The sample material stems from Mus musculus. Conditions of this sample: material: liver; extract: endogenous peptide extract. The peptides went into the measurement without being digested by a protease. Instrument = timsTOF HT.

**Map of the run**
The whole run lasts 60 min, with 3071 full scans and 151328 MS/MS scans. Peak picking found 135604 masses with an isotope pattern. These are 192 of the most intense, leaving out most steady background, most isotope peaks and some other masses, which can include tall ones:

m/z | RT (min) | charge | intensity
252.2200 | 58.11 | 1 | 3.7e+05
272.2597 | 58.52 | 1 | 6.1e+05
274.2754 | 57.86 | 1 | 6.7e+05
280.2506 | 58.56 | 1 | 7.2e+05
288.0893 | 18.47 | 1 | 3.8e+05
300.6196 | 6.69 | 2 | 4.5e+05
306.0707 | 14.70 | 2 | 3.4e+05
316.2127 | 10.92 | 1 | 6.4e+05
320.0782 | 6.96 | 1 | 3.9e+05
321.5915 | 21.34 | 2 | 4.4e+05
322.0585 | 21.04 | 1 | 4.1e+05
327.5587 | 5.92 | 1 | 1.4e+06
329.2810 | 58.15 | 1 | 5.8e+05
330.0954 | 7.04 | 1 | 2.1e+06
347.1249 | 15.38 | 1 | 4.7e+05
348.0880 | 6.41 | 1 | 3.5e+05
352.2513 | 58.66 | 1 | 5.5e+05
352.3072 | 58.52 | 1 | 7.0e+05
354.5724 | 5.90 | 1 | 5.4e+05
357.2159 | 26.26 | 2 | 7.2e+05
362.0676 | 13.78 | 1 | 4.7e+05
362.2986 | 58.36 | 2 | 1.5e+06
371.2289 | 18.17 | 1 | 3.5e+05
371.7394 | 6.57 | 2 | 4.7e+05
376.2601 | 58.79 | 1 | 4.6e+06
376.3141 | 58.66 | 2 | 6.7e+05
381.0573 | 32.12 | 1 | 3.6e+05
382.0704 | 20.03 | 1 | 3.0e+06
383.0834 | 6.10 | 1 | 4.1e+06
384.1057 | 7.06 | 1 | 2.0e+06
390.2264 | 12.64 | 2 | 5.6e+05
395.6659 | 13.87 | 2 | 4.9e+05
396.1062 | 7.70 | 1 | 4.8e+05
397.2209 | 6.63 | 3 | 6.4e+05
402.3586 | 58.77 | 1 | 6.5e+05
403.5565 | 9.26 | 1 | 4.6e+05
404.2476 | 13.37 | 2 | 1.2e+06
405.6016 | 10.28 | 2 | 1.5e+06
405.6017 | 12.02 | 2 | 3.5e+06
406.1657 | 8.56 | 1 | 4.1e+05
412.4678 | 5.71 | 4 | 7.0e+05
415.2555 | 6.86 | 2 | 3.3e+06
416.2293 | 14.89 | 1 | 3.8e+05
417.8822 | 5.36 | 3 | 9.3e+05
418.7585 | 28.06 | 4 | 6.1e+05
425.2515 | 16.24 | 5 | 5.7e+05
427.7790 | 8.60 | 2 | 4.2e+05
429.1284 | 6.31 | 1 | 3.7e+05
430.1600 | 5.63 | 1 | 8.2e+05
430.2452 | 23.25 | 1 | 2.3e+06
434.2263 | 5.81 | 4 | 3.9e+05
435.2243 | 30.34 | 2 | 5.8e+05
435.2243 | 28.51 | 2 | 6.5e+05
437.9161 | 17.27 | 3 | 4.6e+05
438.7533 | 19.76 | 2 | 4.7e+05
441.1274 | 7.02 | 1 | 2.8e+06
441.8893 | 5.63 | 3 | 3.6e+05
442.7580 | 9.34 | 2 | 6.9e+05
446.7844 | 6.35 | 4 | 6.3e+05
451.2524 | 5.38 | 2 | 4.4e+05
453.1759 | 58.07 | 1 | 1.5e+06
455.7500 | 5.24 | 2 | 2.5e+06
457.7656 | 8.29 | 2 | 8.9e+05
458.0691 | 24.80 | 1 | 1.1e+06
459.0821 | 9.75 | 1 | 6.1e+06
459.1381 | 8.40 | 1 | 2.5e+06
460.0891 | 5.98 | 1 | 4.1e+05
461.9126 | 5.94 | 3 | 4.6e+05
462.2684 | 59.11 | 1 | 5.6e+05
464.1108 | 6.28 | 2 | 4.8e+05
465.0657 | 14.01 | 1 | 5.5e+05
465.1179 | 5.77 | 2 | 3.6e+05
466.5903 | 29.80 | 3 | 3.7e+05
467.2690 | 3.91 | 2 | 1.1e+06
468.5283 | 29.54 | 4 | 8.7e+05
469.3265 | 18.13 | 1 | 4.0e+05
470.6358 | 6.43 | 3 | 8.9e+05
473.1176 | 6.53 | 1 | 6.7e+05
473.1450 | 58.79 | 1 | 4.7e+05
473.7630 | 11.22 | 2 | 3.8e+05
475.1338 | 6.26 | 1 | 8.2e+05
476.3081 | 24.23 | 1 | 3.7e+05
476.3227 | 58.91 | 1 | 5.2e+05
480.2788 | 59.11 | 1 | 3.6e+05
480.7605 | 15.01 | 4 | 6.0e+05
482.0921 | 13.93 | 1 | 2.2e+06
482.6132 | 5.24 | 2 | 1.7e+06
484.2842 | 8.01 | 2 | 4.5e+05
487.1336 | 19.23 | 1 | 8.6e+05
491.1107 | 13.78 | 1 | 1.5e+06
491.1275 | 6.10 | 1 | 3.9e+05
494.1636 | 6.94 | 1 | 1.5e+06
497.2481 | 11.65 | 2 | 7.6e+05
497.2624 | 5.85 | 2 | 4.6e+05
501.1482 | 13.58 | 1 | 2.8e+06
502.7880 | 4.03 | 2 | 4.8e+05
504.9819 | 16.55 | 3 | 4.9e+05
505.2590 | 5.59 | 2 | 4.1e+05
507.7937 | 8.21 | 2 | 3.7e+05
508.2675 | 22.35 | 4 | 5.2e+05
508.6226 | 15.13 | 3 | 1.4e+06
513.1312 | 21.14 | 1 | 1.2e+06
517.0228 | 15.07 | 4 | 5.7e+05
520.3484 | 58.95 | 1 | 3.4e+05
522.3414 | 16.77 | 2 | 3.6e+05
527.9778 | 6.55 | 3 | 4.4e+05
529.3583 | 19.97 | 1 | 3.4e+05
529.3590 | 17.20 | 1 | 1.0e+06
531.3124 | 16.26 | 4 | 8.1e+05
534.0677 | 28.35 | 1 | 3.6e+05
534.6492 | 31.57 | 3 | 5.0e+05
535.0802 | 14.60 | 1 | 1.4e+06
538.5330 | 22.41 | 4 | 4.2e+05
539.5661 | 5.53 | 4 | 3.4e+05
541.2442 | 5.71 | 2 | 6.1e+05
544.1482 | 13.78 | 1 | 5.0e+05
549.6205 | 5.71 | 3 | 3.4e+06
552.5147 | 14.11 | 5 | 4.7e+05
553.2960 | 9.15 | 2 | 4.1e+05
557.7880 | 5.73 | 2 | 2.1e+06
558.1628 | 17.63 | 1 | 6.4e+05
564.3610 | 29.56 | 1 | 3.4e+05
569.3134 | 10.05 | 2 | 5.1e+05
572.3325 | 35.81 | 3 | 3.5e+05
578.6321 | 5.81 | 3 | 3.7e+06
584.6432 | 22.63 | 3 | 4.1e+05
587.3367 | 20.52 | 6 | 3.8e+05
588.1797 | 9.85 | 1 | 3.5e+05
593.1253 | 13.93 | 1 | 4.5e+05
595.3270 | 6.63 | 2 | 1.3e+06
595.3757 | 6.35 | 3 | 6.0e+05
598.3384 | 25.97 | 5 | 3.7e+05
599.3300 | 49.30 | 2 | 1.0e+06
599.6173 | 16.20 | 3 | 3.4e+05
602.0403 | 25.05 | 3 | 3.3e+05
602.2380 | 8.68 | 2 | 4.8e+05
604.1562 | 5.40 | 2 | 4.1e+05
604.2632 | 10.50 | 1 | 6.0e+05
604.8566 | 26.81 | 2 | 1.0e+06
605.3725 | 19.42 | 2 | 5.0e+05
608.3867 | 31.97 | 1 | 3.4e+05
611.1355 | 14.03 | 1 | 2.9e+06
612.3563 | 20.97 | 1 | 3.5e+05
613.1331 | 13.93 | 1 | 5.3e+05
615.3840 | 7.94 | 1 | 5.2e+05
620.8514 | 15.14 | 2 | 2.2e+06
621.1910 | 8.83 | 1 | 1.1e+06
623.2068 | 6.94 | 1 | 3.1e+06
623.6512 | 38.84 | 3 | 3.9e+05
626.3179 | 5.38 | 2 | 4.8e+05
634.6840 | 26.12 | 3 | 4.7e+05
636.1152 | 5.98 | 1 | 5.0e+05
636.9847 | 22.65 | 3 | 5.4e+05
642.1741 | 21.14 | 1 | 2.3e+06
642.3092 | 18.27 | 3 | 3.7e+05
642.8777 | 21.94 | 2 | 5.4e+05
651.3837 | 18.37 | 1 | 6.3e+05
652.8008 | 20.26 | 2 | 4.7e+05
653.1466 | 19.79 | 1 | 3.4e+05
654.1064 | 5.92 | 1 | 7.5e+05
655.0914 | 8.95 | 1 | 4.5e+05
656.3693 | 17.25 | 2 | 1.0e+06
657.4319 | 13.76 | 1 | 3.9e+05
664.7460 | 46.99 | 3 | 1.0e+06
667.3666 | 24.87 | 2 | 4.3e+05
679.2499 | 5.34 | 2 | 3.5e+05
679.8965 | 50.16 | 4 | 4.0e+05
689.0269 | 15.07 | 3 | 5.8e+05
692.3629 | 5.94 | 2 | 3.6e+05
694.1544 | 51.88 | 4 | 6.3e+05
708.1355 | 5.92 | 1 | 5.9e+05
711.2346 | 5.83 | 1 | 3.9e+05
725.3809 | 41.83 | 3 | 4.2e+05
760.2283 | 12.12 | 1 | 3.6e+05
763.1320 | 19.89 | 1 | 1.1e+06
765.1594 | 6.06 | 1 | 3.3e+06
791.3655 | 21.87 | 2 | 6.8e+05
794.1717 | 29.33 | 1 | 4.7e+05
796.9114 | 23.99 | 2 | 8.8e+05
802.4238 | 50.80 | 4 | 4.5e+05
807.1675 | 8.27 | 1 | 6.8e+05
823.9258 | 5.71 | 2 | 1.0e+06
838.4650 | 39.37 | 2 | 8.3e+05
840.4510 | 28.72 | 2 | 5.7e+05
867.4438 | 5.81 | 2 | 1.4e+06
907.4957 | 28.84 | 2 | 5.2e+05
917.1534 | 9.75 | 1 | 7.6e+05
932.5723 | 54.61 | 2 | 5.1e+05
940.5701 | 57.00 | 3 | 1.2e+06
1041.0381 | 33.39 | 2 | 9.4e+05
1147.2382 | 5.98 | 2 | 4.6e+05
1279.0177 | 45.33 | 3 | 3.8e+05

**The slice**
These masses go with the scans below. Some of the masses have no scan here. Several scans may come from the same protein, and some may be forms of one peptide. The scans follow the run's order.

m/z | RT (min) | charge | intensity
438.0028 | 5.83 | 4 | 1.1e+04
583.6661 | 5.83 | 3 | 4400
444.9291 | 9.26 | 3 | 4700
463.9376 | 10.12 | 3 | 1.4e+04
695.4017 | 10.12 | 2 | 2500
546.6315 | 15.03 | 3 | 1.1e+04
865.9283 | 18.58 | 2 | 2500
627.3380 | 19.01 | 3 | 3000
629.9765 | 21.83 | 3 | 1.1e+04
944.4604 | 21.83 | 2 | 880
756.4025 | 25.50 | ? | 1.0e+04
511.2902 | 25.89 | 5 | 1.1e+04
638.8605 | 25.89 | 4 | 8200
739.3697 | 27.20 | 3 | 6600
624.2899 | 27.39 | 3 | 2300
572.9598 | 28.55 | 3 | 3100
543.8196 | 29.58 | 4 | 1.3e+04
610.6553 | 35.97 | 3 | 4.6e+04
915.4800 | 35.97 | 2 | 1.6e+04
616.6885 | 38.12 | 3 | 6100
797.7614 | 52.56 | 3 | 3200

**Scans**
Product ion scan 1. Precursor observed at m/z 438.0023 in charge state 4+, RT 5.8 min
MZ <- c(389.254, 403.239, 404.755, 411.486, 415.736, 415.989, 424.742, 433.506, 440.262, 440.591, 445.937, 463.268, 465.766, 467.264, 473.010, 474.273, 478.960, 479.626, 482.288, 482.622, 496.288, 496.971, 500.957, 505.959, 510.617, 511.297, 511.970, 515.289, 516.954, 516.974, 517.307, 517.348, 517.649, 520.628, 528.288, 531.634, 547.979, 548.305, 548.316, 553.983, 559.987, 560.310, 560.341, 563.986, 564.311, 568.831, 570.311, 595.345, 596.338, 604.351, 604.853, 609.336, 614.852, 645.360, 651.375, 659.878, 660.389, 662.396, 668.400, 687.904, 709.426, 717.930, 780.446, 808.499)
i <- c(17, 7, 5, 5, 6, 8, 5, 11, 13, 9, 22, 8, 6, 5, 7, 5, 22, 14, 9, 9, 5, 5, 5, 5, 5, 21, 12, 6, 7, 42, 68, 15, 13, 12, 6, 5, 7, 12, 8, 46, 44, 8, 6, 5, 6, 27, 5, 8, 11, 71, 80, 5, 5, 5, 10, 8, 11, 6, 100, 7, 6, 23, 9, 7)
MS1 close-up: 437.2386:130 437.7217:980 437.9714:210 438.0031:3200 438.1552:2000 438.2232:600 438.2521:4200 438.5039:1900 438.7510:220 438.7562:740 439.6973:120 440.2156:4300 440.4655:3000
Possible identities:
- AENVKAGRDKYKTLR (confident, 99%)
From: Radixin (Rdx, P26043)
Annotated peaks:
y3 +TLR	389.25
y4 +K	517.35
y6 +KY	808.50
y6++	404.76
y9++ +GRD	568.83
y10++ +A	604.35
y10+++	403.24
y11++ +K	668.40
y11+++	445.94
y12++ +V	717.93
y12+++	478.96
y13+++ +N	516.97
y14+++ +E	559.99
y5-H2O	662.40
y9-NH3++	560.31
y10-H2O++	595.35
y11-NH3++	659.88
y12-NH3++	709.43
y13+++ 13C	517.31
y10++ 13C	604.85

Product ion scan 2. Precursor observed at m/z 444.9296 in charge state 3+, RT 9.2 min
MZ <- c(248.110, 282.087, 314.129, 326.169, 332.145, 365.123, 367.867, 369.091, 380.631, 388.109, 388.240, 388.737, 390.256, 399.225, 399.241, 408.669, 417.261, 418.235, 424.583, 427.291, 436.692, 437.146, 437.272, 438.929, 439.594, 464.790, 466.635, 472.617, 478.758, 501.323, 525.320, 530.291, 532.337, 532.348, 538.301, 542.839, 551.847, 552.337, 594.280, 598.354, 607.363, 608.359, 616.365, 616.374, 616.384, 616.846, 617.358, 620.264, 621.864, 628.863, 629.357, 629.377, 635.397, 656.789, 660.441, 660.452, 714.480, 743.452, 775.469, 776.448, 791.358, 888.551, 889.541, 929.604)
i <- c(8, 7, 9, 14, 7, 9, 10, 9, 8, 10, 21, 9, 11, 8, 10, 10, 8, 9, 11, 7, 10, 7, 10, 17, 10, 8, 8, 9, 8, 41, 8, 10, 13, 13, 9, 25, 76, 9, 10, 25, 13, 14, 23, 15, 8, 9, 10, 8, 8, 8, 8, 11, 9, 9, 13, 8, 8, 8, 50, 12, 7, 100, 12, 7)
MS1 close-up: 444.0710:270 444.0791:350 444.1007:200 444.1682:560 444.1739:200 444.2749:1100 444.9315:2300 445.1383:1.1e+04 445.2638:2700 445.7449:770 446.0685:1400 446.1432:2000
Possible identities:
- TETIIDKSKAVK (confident, 99%)
From: Hydroxymethylglutaryl-CoA synthase, mitochondrial (Hmgcs2, P54869)
Annotated peaks:
y5	532.35
y6 +K	660.44
y7 +D	775.47
y7++	388.24
y8 +I	888.55
y9++ +I	501.32
y10++ +T	551.85
y11++ +E	616.37
b3 +TET	332.15
y10-H2O++	542.84
y11-H2O++	607.36
prec-H2O+++	438.93

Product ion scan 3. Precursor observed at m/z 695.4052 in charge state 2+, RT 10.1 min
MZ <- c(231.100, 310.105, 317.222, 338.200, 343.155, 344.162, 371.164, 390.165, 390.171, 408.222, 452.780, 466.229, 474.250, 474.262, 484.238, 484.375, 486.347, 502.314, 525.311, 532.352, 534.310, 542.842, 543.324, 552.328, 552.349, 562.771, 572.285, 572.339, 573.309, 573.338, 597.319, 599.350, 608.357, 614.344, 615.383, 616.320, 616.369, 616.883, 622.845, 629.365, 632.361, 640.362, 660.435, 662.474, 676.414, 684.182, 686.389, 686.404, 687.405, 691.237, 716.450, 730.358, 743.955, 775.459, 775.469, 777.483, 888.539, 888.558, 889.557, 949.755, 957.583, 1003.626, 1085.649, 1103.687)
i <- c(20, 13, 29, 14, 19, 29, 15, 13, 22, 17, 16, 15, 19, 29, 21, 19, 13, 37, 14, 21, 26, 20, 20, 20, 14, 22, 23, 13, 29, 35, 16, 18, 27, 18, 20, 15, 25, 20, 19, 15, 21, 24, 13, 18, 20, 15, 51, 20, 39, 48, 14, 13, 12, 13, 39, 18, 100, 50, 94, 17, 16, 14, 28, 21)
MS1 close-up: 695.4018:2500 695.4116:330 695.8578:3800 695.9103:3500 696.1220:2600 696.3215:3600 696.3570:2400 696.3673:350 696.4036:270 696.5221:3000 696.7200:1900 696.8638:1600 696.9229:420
Compared with scan 2, this peptide measures about 57.03 Da heavier. The peaks in common include that scan's y5, y6, y7, y8 and y11++.
Possible identities:
- GTETIIDKSKAVK (confident, 99%)
From: Hydroxymethylglutaryl-CoA synthase, mitochondrial (Hmgcs2, P54869)
Annotated peaks:
y3 +AVK	317.22
y5 +SK	532.35
y6 +K	660.44
y7 +D	775.47
y8 +I	888.56
y11++ +ETI	616.37
b7	730.36
y10-NH3	1085.65
y10-H2O++	542.84
y10-NH3++	543.32
b5-H2O	484.24
b6-H2O	597.32
prec-H2O++	686.39

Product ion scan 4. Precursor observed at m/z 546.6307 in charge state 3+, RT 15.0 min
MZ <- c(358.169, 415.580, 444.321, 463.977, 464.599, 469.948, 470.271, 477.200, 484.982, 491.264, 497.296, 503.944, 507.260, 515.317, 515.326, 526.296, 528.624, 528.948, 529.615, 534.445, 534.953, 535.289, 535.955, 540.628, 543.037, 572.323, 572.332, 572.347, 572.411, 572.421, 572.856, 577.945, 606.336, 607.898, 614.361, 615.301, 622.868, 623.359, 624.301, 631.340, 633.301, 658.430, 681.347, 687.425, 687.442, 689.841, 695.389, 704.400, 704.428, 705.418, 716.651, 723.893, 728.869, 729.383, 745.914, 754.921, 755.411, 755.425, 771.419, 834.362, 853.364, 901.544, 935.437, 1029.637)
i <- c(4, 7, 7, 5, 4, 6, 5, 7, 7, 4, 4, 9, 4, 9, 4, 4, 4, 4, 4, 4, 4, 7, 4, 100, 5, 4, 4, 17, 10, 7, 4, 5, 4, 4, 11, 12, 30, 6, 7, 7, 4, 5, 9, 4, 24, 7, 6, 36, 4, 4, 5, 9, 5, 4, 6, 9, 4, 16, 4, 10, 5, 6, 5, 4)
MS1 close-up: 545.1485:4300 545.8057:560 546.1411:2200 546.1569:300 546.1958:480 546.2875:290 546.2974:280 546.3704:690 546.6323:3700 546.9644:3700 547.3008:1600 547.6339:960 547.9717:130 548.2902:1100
Possible identities:
- ETYTNKDVDKALLK (confident, 99%)
From: Hydroxymethylglutaryl-CoA synthase, mitochondrial (Hmgcs2, P54869)
Annotated peaks:
y4	444.32
y5 +K	572.41
y6 +D	687.44
y8 +DV	901.54
y9 +K	1029.64
y9++	515.32
y10++ +N	572.35
y11++ +T	622.87
y11+++	415.58
y12++ +Y	704.40
y13++ +T	754.92
b11++	633.30
b12++ +L	689.84
y11-NH3++	614.36
y12-H2O++	695.39
y13-H2O++	745.91
b4-H2O	477.20
b7-H2O	834.36
b11-H2O++	624.30
prec-H2O+++	540.63
internal-YTNK	507.26
y13++ 13C	755.43

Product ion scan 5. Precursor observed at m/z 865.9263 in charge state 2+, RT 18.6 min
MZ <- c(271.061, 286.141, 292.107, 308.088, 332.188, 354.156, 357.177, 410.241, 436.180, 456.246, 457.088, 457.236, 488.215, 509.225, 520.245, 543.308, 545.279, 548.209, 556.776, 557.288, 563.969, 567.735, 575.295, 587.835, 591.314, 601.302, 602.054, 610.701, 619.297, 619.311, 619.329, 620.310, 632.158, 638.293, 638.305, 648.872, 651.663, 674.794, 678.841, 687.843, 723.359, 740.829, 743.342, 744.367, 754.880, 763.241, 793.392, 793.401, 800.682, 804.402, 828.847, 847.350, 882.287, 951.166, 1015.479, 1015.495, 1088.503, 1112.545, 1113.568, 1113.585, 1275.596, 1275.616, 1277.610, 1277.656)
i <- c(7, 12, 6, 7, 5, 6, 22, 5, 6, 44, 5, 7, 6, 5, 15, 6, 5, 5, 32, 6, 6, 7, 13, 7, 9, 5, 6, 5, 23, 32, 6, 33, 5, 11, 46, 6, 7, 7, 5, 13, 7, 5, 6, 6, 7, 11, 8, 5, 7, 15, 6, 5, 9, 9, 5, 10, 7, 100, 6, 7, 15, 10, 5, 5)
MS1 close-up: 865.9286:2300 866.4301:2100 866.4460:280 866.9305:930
Possible identities:
- GDIAVYPSGNARPTGGAGA (probable, 90%)
From: Hydroxymethylglutaryl-CoA synthase, mitochondrial (Hmgcs2, P54869)
Annotated peaks:
y12	1015.50
y13 +P	1112.55
y13++	556.78
y14 +Y	1275.62
y14++	638.31
y15++ +V	687.84
y16++ +A	723.36
b3 +GDI	286.14
b4 +A	357.18
b5 +V	456.25
b6 +Y	619.31
b12++	601.30
y15-H2O++	678.84
a6	591.31

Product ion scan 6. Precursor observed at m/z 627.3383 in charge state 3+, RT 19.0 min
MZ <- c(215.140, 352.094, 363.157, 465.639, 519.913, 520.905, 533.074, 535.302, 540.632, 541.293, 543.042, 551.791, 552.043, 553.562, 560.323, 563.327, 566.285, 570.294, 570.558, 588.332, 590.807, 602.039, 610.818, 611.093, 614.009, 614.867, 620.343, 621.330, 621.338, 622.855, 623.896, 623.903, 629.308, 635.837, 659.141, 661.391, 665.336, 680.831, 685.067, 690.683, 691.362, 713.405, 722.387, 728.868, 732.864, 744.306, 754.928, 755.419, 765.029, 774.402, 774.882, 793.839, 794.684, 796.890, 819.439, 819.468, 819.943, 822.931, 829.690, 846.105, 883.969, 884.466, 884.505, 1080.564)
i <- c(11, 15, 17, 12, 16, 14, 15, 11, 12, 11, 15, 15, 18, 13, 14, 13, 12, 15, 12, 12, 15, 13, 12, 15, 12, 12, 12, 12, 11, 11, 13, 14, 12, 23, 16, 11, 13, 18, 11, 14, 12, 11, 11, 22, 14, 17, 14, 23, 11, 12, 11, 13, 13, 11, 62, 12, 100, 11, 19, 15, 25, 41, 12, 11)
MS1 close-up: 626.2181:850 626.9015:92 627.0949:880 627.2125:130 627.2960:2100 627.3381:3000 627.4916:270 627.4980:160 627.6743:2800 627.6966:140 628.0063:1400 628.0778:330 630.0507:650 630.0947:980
Possible identities:
- LEETYTNKDVDKALLK (probable, 90%)
From: Hydroxymethylglutaryl-CoA synthase, mitochondrial (Hmgcs2, P54869)
Annotated peaks:
y11++	622.86
y13++ +TY	754.93
y14++ +E	819.44
y15++ +E	883.97
y8-NH3	884.51
y10-H2O++	563.33
a2	215.14
prec-H2O+++	621.34
y14++ 13C	819.94
y15++ 13C	884.47

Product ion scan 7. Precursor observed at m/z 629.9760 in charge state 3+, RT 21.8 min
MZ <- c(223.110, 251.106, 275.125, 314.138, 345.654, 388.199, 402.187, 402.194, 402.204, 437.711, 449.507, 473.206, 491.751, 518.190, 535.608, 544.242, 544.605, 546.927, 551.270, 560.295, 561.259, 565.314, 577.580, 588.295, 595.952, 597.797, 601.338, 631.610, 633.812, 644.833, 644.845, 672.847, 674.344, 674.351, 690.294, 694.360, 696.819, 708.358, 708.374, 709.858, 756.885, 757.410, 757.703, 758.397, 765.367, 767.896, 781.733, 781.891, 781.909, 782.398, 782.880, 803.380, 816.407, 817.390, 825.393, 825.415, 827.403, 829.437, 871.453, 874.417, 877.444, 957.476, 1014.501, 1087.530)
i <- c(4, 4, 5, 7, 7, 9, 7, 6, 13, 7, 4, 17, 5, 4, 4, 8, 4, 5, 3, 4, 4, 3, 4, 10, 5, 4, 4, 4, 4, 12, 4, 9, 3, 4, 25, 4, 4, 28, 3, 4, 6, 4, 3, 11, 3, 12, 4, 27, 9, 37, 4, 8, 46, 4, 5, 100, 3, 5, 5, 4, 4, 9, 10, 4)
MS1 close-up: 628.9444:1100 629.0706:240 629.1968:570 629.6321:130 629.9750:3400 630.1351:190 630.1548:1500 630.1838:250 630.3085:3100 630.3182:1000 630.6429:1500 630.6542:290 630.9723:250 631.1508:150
Possible identities:
- HHSAQELAGSRIGAFSYG (confident, 99%)
From: Hydroxymethylglutaryl-CoA synthase, mitochondrial (Hmgcs2, P54869)
Annotated peaks:
y4	473.21
y5 +A	544.24
y9	957.48
y10 +G	1014.50
b2 +HH	275.13
b5 +SAQ	561.26
b6 +E	690.29
b6++	345.65
b7 +L	803.38
b7++	402.19
b8 +A	874.42
b8++	437.71
b13++	672.85
b14++ +A	708.36
b15++ +F	781.89
b16++ +S	825.42
b16-H2O++	816.41
b15++ 13C	782.40

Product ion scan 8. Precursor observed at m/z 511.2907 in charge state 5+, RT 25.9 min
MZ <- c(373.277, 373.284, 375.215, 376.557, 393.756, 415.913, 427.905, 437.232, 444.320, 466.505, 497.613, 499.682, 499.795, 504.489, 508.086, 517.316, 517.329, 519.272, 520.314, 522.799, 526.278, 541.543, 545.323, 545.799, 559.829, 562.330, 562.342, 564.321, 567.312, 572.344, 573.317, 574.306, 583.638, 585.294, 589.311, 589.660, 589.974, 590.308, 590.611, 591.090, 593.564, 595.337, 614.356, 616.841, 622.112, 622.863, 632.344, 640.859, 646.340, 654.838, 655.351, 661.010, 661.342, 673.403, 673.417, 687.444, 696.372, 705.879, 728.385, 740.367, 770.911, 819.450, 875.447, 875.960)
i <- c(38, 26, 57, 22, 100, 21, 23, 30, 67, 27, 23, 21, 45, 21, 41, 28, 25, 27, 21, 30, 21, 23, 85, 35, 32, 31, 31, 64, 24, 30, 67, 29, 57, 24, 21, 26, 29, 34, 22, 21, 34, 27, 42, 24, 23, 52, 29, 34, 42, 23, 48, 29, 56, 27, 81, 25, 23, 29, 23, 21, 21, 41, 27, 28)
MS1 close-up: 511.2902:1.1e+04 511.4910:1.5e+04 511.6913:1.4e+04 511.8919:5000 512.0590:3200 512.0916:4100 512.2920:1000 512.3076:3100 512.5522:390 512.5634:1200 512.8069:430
Compared with scan 4, the neutral mass is about 914.55 Da heavier. The peaks in common include scan 4's y4, y6, y10++ and y11++.
Possible identities:
- AFRGLKLEETYTNKDVDKALLK (confident, 99%)
From: Hydroxymethylglutaryl-CoA synthase, mitochondrial (Hmgcs2, P54869)
Annotated peaks:
y3 +LLK	373.28
y4 +A	444.32
y6 +DK	687.44
y10++	572.34
y11++ +T	622.86
y14++ +ETY	819.45
b3 +AFR	375.22
b5 +GL	545.32
b6 +K	673.42
b7++ +L	393.76
b9++ +EE	522.80
b10++ +T	573.32
b17+++	661.01
y11-NH3++	614.36
b10-H2O++	564.32
b11-NH3++	646.34
b12-H2O++	696.37
b15-NH3++	875.45
a5	517.33
b17+++ 13C	661.34

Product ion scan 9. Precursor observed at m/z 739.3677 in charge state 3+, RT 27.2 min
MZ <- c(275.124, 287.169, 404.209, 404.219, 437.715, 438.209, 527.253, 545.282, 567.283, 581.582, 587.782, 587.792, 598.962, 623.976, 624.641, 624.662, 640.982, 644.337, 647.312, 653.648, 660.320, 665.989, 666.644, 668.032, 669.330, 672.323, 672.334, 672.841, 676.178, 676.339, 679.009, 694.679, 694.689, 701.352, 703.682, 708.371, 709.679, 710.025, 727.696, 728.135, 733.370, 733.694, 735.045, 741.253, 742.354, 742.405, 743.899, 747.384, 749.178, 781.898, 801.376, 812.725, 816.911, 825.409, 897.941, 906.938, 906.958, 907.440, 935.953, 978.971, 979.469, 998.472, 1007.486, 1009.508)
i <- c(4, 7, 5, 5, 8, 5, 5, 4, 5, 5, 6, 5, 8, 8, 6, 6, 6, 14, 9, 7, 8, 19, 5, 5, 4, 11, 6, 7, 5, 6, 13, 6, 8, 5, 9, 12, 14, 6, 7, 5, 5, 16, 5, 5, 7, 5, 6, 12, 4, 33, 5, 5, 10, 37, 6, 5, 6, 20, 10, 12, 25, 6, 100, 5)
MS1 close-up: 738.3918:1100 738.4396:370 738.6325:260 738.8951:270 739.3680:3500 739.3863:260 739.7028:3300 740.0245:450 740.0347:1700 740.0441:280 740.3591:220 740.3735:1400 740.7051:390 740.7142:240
Relative to scan 7, this peptide measures about 328.18 Da heavier. Recurring here: that scan's b2, b8++, b13++, b14++, b15++ and b16++. Shifted by that mass: that scan's y4 to 801.38 (y8 here).
Possible identities:
- HHSAQELAGSRIGAFSYGSGLA (confident, 99%)
From: Hydroxymethylglutaryl-CoA synthase, mitochondrial (Hmgcs2, P54869)
Annotated peaks:
y5	404.22
y6 +Y	567.28
y8 +FS	801.38
b2 +HH	275.12
b8++	437.72
b11++ +GSR	587.79
b12++ +I	644.34
b13++ +G	672.84
b14++ +A	708.37
b15++ +F	781.90
b16++ +S	825.41
b17++ +Y	906.94
b19++ +GS	978.97
b20++ +G	1007.49
b16-NH3++	816.91
b17-H2O++	897.94
b20-H2O++	998.47
prec-H2O+++	733.37
prec-NH3+++	733.69
b19++ 13C	979.47

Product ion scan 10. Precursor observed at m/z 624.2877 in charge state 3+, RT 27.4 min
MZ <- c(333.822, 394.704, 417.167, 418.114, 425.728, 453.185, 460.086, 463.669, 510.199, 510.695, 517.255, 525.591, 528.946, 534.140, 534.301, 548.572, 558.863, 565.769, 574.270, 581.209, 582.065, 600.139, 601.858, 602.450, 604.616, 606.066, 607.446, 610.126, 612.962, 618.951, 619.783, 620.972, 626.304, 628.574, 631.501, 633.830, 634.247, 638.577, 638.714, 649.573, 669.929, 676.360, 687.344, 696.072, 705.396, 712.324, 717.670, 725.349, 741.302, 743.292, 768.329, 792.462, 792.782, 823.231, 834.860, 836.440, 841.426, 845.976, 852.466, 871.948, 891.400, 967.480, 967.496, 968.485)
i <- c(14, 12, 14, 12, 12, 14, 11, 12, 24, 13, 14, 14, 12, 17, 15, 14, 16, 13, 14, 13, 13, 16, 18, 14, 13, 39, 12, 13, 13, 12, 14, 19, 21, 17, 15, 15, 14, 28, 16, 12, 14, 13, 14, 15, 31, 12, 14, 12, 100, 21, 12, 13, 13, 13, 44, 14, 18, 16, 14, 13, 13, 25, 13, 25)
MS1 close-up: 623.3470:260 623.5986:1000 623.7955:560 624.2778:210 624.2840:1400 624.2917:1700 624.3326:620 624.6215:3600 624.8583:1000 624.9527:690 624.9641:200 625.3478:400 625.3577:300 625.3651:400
Possible identities:
- GTHMENAYDFYKPNLA (probable, 90%)
From: Hydroxymethylglutaryl-CoA synthase, mitochondrial (Hmgcs2, P54869)
Annotated peaks:
y6	705.40
y7 +F	852.47
y8 +D	967.48
b7	741.30
b9++ +YD	510.20
b14++	834.86
b15++ +L	891.40
y8 13C	968.49

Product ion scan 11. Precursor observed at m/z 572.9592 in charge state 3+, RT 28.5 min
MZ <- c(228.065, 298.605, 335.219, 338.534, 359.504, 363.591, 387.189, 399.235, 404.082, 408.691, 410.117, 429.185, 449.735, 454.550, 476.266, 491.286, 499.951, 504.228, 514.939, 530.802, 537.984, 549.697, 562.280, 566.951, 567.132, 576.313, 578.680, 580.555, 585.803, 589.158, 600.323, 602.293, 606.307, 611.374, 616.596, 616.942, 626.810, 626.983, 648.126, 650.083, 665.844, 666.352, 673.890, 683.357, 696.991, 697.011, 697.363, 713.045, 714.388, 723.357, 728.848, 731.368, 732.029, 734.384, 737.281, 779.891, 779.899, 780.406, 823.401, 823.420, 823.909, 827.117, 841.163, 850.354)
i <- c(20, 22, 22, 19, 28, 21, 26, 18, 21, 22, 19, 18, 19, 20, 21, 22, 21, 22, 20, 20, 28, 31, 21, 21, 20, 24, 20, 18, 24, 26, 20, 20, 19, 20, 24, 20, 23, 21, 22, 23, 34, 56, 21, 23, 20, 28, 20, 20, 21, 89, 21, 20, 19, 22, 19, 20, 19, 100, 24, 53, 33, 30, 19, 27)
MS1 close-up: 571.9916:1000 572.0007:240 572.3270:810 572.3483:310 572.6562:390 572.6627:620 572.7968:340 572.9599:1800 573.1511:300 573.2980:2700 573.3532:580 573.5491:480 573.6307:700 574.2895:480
Possible identities:
- ASLDMFNQKTKASLY (probable, 90%)
From: Hydroxymethylglutaryl-CoA synthase, mitochondrial (Hmgcs2, P54869)
Annotated peaks:
y10++	600.32
y11++ +M	665.84
y12++ +D	723.36
y13++ +L	779.90
y14++ +S	823.42
b4	387.19
prec-H2O+++	566.95

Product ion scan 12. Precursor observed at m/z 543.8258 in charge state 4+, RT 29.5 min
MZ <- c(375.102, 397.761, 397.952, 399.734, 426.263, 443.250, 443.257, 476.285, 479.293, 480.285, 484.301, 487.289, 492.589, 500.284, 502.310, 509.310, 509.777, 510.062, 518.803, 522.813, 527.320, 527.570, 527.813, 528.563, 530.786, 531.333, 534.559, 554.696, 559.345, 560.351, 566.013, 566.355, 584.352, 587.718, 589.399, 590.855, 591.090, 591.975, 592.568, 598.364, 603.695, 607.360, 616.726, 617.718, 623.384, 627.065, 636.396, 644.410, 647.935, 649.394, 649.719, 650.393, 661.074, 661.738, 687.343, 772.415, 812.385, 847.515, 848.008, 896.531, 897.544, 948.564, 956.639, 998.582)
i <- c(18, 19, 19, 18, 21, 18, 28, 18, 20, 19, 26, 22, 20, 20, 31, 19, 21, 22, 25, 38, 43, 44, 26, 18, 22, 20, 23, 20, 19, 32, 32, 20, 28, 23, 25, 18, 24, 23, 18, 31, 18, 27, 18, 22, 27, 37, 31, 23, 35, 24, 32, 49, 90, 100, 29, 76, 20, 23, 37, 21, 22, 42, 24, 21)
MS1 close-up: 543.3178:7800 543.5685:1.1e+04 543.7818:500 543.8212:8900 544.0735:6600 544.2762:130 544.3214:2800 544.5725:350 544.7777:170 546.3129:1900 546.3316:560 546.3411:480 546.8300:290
Possible identities:
- RSAVLNMLRRLDRIRFR (possible, 55%)
- AGKLLHAKAEVGRKLPAAEGVG (unlikely, 5%)
- anything else (possible, 40%)
From: GRAM domain-containing protein 4 (Gramd4, Q8CB44), if the peptide is right
Annotated peaks (top candidate):
y8++	566.36
y9++ +R	644.41
b5	527.32
b7 +NM	772.42
b8++ +L	443.25
b14++	848.01
y7-H2O++	479.29
b5-H2O	509.31

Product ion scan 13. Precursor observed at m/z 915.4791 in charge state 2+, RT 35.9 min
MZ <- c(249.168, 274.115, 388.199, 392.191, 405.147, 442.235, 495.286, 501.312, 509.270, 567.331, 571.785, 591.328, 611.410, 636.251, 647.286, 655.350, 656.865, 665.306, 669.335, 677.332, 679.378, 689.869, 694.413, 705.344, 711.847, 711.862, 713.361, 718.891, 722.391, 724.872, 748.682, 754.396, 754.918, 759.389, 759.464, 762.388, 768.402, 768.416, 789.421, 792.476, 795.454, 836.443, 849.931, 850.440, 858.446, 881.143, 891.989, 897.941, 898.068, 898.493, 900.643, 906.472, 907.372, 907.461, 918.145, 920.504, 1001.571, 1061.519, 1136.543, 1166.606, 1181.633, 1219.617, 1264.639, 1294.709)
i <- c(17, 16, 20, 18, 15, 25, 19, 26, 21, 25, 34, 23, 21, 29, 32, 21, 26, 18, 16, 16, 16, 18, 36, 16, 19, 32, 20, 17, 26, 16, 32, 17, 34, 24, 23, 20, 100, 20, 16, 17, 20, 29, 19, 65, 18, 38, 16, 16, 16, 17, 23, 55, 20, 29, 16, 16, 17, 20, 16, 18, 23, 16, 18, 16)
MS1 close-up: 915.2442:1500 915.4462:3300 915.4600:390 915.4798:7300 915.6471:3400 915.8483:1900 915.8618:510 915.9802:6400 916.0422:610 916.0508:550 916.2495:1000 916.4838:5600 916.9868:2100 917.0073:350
Against scan 11, this peptide measures about 113.09 Da heavier. Shifted by that mass, divided by the ion's charge: scan 11's y10++ to 656.87 (y11++ here), y11++ to 722.39 (y12++ here), y13++ to 836.44 (y14++ here).
Possible identities:
- ASLDMFNQKTKASLYL (confident, 99%)
From: Hydroxymethylglutaryl-CoA synthase, mitochondrial (Hmgcs2, P54869)
Annotated peaks:
y4	495.29
y6 +KA	694.41
y7 +T	795.45
y11++	656.87
y12++ +M	722.39
y14++ +LD	836.44
b6	665.31
b10	1136.54
b11 +K	1264.64
b13++ +AS	711.86
b14++ +L	768.40
b15++ +Y	849.93
y11-H2O	1294.71
b6-H2O	647.29
b14-H2O++	759.39
prec-H2O++	906.47

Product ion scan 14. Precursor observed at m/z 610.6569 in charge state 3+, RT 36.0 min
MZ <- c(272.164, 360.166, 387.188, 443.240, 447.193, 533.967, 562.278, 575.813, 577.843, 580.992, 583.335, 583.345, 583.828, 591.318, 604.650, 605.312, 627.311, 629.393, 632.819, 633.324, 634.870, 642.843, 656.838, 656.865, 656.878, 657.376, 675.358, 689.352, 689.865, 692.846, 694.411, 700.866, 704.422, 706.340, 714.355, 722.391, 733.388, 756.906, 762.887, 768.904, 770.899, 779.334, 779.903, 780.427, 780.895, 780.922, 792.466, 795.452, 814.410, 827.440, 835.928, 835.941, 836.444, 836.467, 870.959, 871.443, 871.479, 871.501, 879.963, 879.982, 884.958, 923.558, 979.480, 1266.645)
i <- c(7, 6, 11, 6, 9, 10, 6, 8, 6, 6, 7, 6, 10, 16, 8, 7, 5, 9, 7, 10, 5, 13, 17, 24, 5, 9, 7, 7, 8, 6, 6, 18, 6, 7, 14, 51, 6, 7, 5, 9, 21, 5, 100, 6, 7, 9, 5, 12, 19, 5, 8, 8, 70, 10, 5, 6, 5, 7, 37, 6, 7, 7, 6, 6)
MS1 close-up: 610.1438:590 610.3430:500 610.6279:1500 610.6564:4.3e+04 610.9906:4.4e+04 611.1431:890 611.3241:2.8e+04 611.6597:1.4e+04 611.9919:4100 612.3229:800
Same neutral mass as scan 13, at another charge and at about the same time. Recurring here: scan 13's y6, y7, y11++, y12++ and y14++.
Possible identities:
- ASLDMFNQKTKASLYL (confident, 99%)
From: Hydroxymethylglutaryl-CoA synthase, mitochondrial (Hmgcs2, P54869)
Annotated peaks:
y6	694.41
y7 +T	795.45
y8 +K	923.56
y10++ +NQ	583.34
y11++ +F	656.87
y12++ +M	722.39
y13++ +D	779.90
y14++ +L	836.44
y15++ +S	879.96
b3 +ASL	272.16
b4 +D	387.19
b7 +MFN	779.33
b11++	632.82
y13-H2O++	770.90
y14-H2O++	827.44
y15-H2O++	870.96
y15-NH3++	871.44
prec-H2O+++	604.65
internal-SLDM	447.19
b11++ 13C	633.32

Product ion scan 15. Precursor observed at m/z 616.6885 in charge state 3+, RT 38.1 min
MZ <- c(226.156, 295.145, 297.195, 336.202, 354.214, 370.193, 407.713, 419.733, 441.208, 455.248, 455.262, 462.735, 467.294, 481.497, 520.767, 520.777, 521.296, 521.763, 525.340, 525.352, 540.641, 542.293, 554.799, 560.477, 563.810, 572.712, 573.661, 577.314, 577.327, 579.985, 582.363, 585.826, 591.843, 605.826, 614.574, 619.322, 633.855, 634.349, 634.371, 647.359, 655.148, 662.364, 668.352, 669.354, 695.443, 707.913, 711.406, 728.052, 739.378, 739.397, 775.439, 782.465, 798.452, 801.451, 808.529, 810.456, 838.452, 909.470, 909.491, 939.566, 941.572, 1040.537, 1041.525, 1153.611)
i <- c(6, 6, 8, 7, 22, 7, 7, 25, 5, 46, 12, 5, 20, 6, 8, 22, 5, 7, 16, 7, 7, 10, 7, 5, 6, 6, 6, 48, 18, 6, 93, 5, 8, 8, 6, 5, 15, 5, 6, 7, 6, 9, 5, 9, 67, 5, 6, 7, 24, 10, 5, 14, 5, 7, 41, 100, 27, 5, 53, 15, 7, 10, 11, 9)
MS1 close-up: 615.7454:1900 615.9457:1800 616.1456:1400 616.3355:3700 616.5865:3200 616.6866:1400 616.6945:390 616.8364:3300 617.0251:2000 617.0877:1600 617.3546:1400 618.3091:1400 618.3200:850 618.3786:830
Possible identities:
- ARPTGGAGAVAMLIGPKAPL (probable, 90%)
From: Hydroxymethylglutaryl-CoA synthase, mitochondrial (Hmgcs2, P54869)
Annotated peaks:
y5	525.34
y6 +G	582.36
y7 +I	695.44
y8 +L	808.53
y9 +M	939.57
b8	668.35
b9 +A	739.38
b9++	370.19
b10 +V	838.45
b10++	419.73
b11 +A	909.49
b11++	455.25
b12 +M	1040.54
b12++	520.77
b13 +L	1153.61
b13++	577.31
b14++ +I	633.86
b15++ +G	662.36
b18++ +PKA	810.46
b18-H2O++	801.45
internal-PK	226.16
internal-PKA	297.20
internal-GPKA	354.21
internal-PTGGAG	441.21

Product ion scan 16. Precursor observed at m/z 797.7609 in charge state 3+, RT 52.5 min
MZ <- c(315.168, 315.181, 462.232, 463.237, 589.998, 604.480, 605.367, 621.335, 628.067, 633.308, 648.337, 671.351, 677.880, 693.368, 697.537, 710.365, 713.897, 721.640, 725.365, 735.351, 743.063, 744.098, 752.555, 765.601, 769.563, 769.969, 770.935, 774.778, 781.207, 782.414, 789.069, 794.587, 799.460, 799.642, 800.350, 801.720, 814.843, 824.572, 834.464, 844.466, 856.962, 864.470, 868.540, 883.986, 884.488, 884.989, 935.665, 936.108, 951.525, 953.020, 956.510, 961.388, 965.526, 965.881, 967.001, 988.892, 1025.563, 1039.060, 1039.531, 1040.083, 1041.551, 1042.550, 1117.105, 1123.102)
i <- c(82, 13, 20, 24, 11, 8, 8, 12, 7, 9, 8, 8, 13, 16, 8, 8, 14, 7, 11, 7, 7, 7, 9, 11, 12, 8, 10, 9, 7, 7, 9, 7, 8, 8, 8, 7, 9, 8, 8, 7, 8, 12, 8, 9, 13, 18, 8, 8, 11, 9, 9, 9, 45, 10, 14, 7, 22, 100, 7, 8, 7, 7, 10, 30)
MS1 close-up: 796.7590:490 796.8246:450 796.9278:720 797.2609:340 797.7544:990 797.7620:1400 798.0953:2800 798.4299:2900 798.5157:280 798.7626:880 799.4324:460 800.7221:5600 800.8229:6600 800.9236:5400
Possible identities:
- KTDTWPKDVGILALEVYFPAQ (probable, 90%)
From: Hydroxymethylglutaryl-CoA synthase, mitochondrial (Hmgcs2, P54869)
Annotated peaks:
y3 +PAQ	315.17
y4 +F	462.23
b11++	621.34
b12++ +L	677.88
b15++ +ALE	834.46
b16++ +V	883.99
b17++ +Y	965.53
b18++ +F	1039.06
b20++ +PA	1123.10
b17-H2O++	956.51
b16++ 13C	884.49
b16++ 13C2	884.99

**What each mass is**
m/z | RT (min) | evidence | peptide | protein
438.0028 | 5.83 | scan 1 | AENVKAGRDKYKTLR | Rdx
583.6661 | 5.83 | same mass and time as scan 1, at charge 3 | AENVKAGRDKYKTLR | Rdx
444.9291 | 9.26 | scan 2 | TETIIDKSKAVK | Hmgcs2
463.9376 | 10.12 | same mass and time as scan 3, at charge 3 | GTETIIDKSKAVK | Hmgcs2
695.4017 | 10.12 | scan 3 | GTETIIDKSKAVK | Hmgcs2
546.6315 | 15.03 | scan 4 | ETYTNKDVDKALLK | Hmgcs2
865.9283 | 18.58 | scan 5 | GDIAVYPSGNARPTGGAGA | Hmgcs2
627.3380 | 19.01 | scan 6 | LEETYTNKDVDKALLK | Hmgcs2
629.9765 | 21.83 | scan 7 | HHSAQELAGSRIGAFSYG | Hmgcs2
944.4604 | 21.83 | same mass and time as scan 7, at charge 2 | HHSAQELAGSRIGAFSYG | Hmgcs2
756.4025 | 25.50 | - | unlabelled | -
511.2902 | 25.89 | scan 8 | AFRGLKLEETYTNKDVDKALLK | Hmgcs2
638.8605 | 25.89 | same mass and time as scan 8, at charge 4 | AFRGLKLEETYTNKDVDKALLK | Hmgcs2
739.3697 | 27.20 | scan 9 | HHSAQELAGSRIGAFSYGSGLA | Hmgcs2
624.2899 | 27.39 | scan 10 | GTHMENAYDFYKPNLA | Hmgcs2
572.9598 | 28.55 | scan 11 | ASLDMFNQKTKASLY | Hmgcs2
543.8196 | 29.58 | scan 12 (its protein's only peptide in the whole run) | RSAVLNMLRRLDRIRFR (uncertain) | Gramd4, if the peptide is right (rests on one peptide)
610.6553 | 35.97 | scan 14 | ASLDMFNQKTKASLYL | Hmgcs2
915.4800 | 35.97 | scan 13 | ASLDMFNQKTKASLYL | Hmgcs2
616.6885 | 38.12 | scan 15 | ARPTGGAGAVAMLIGPKAPL | Hmgcs2
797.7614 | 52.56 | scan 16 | KTDTWPKDVGILALEVYFPAQ | Hmgcs2

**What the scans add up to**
- Scans 2, 3, 4, 5, 6, 7, 8, 9, 10, 11, 13, 14, 15 and 16: 13 peptides of Hydroxymethylglutaryl-CoA synthase, mitochondrial (Hmgcs2, P54869). These scans cover residues 46-66, 130-142, 195-224, 232-247, 337-374 and 396-417 of its 508 residues.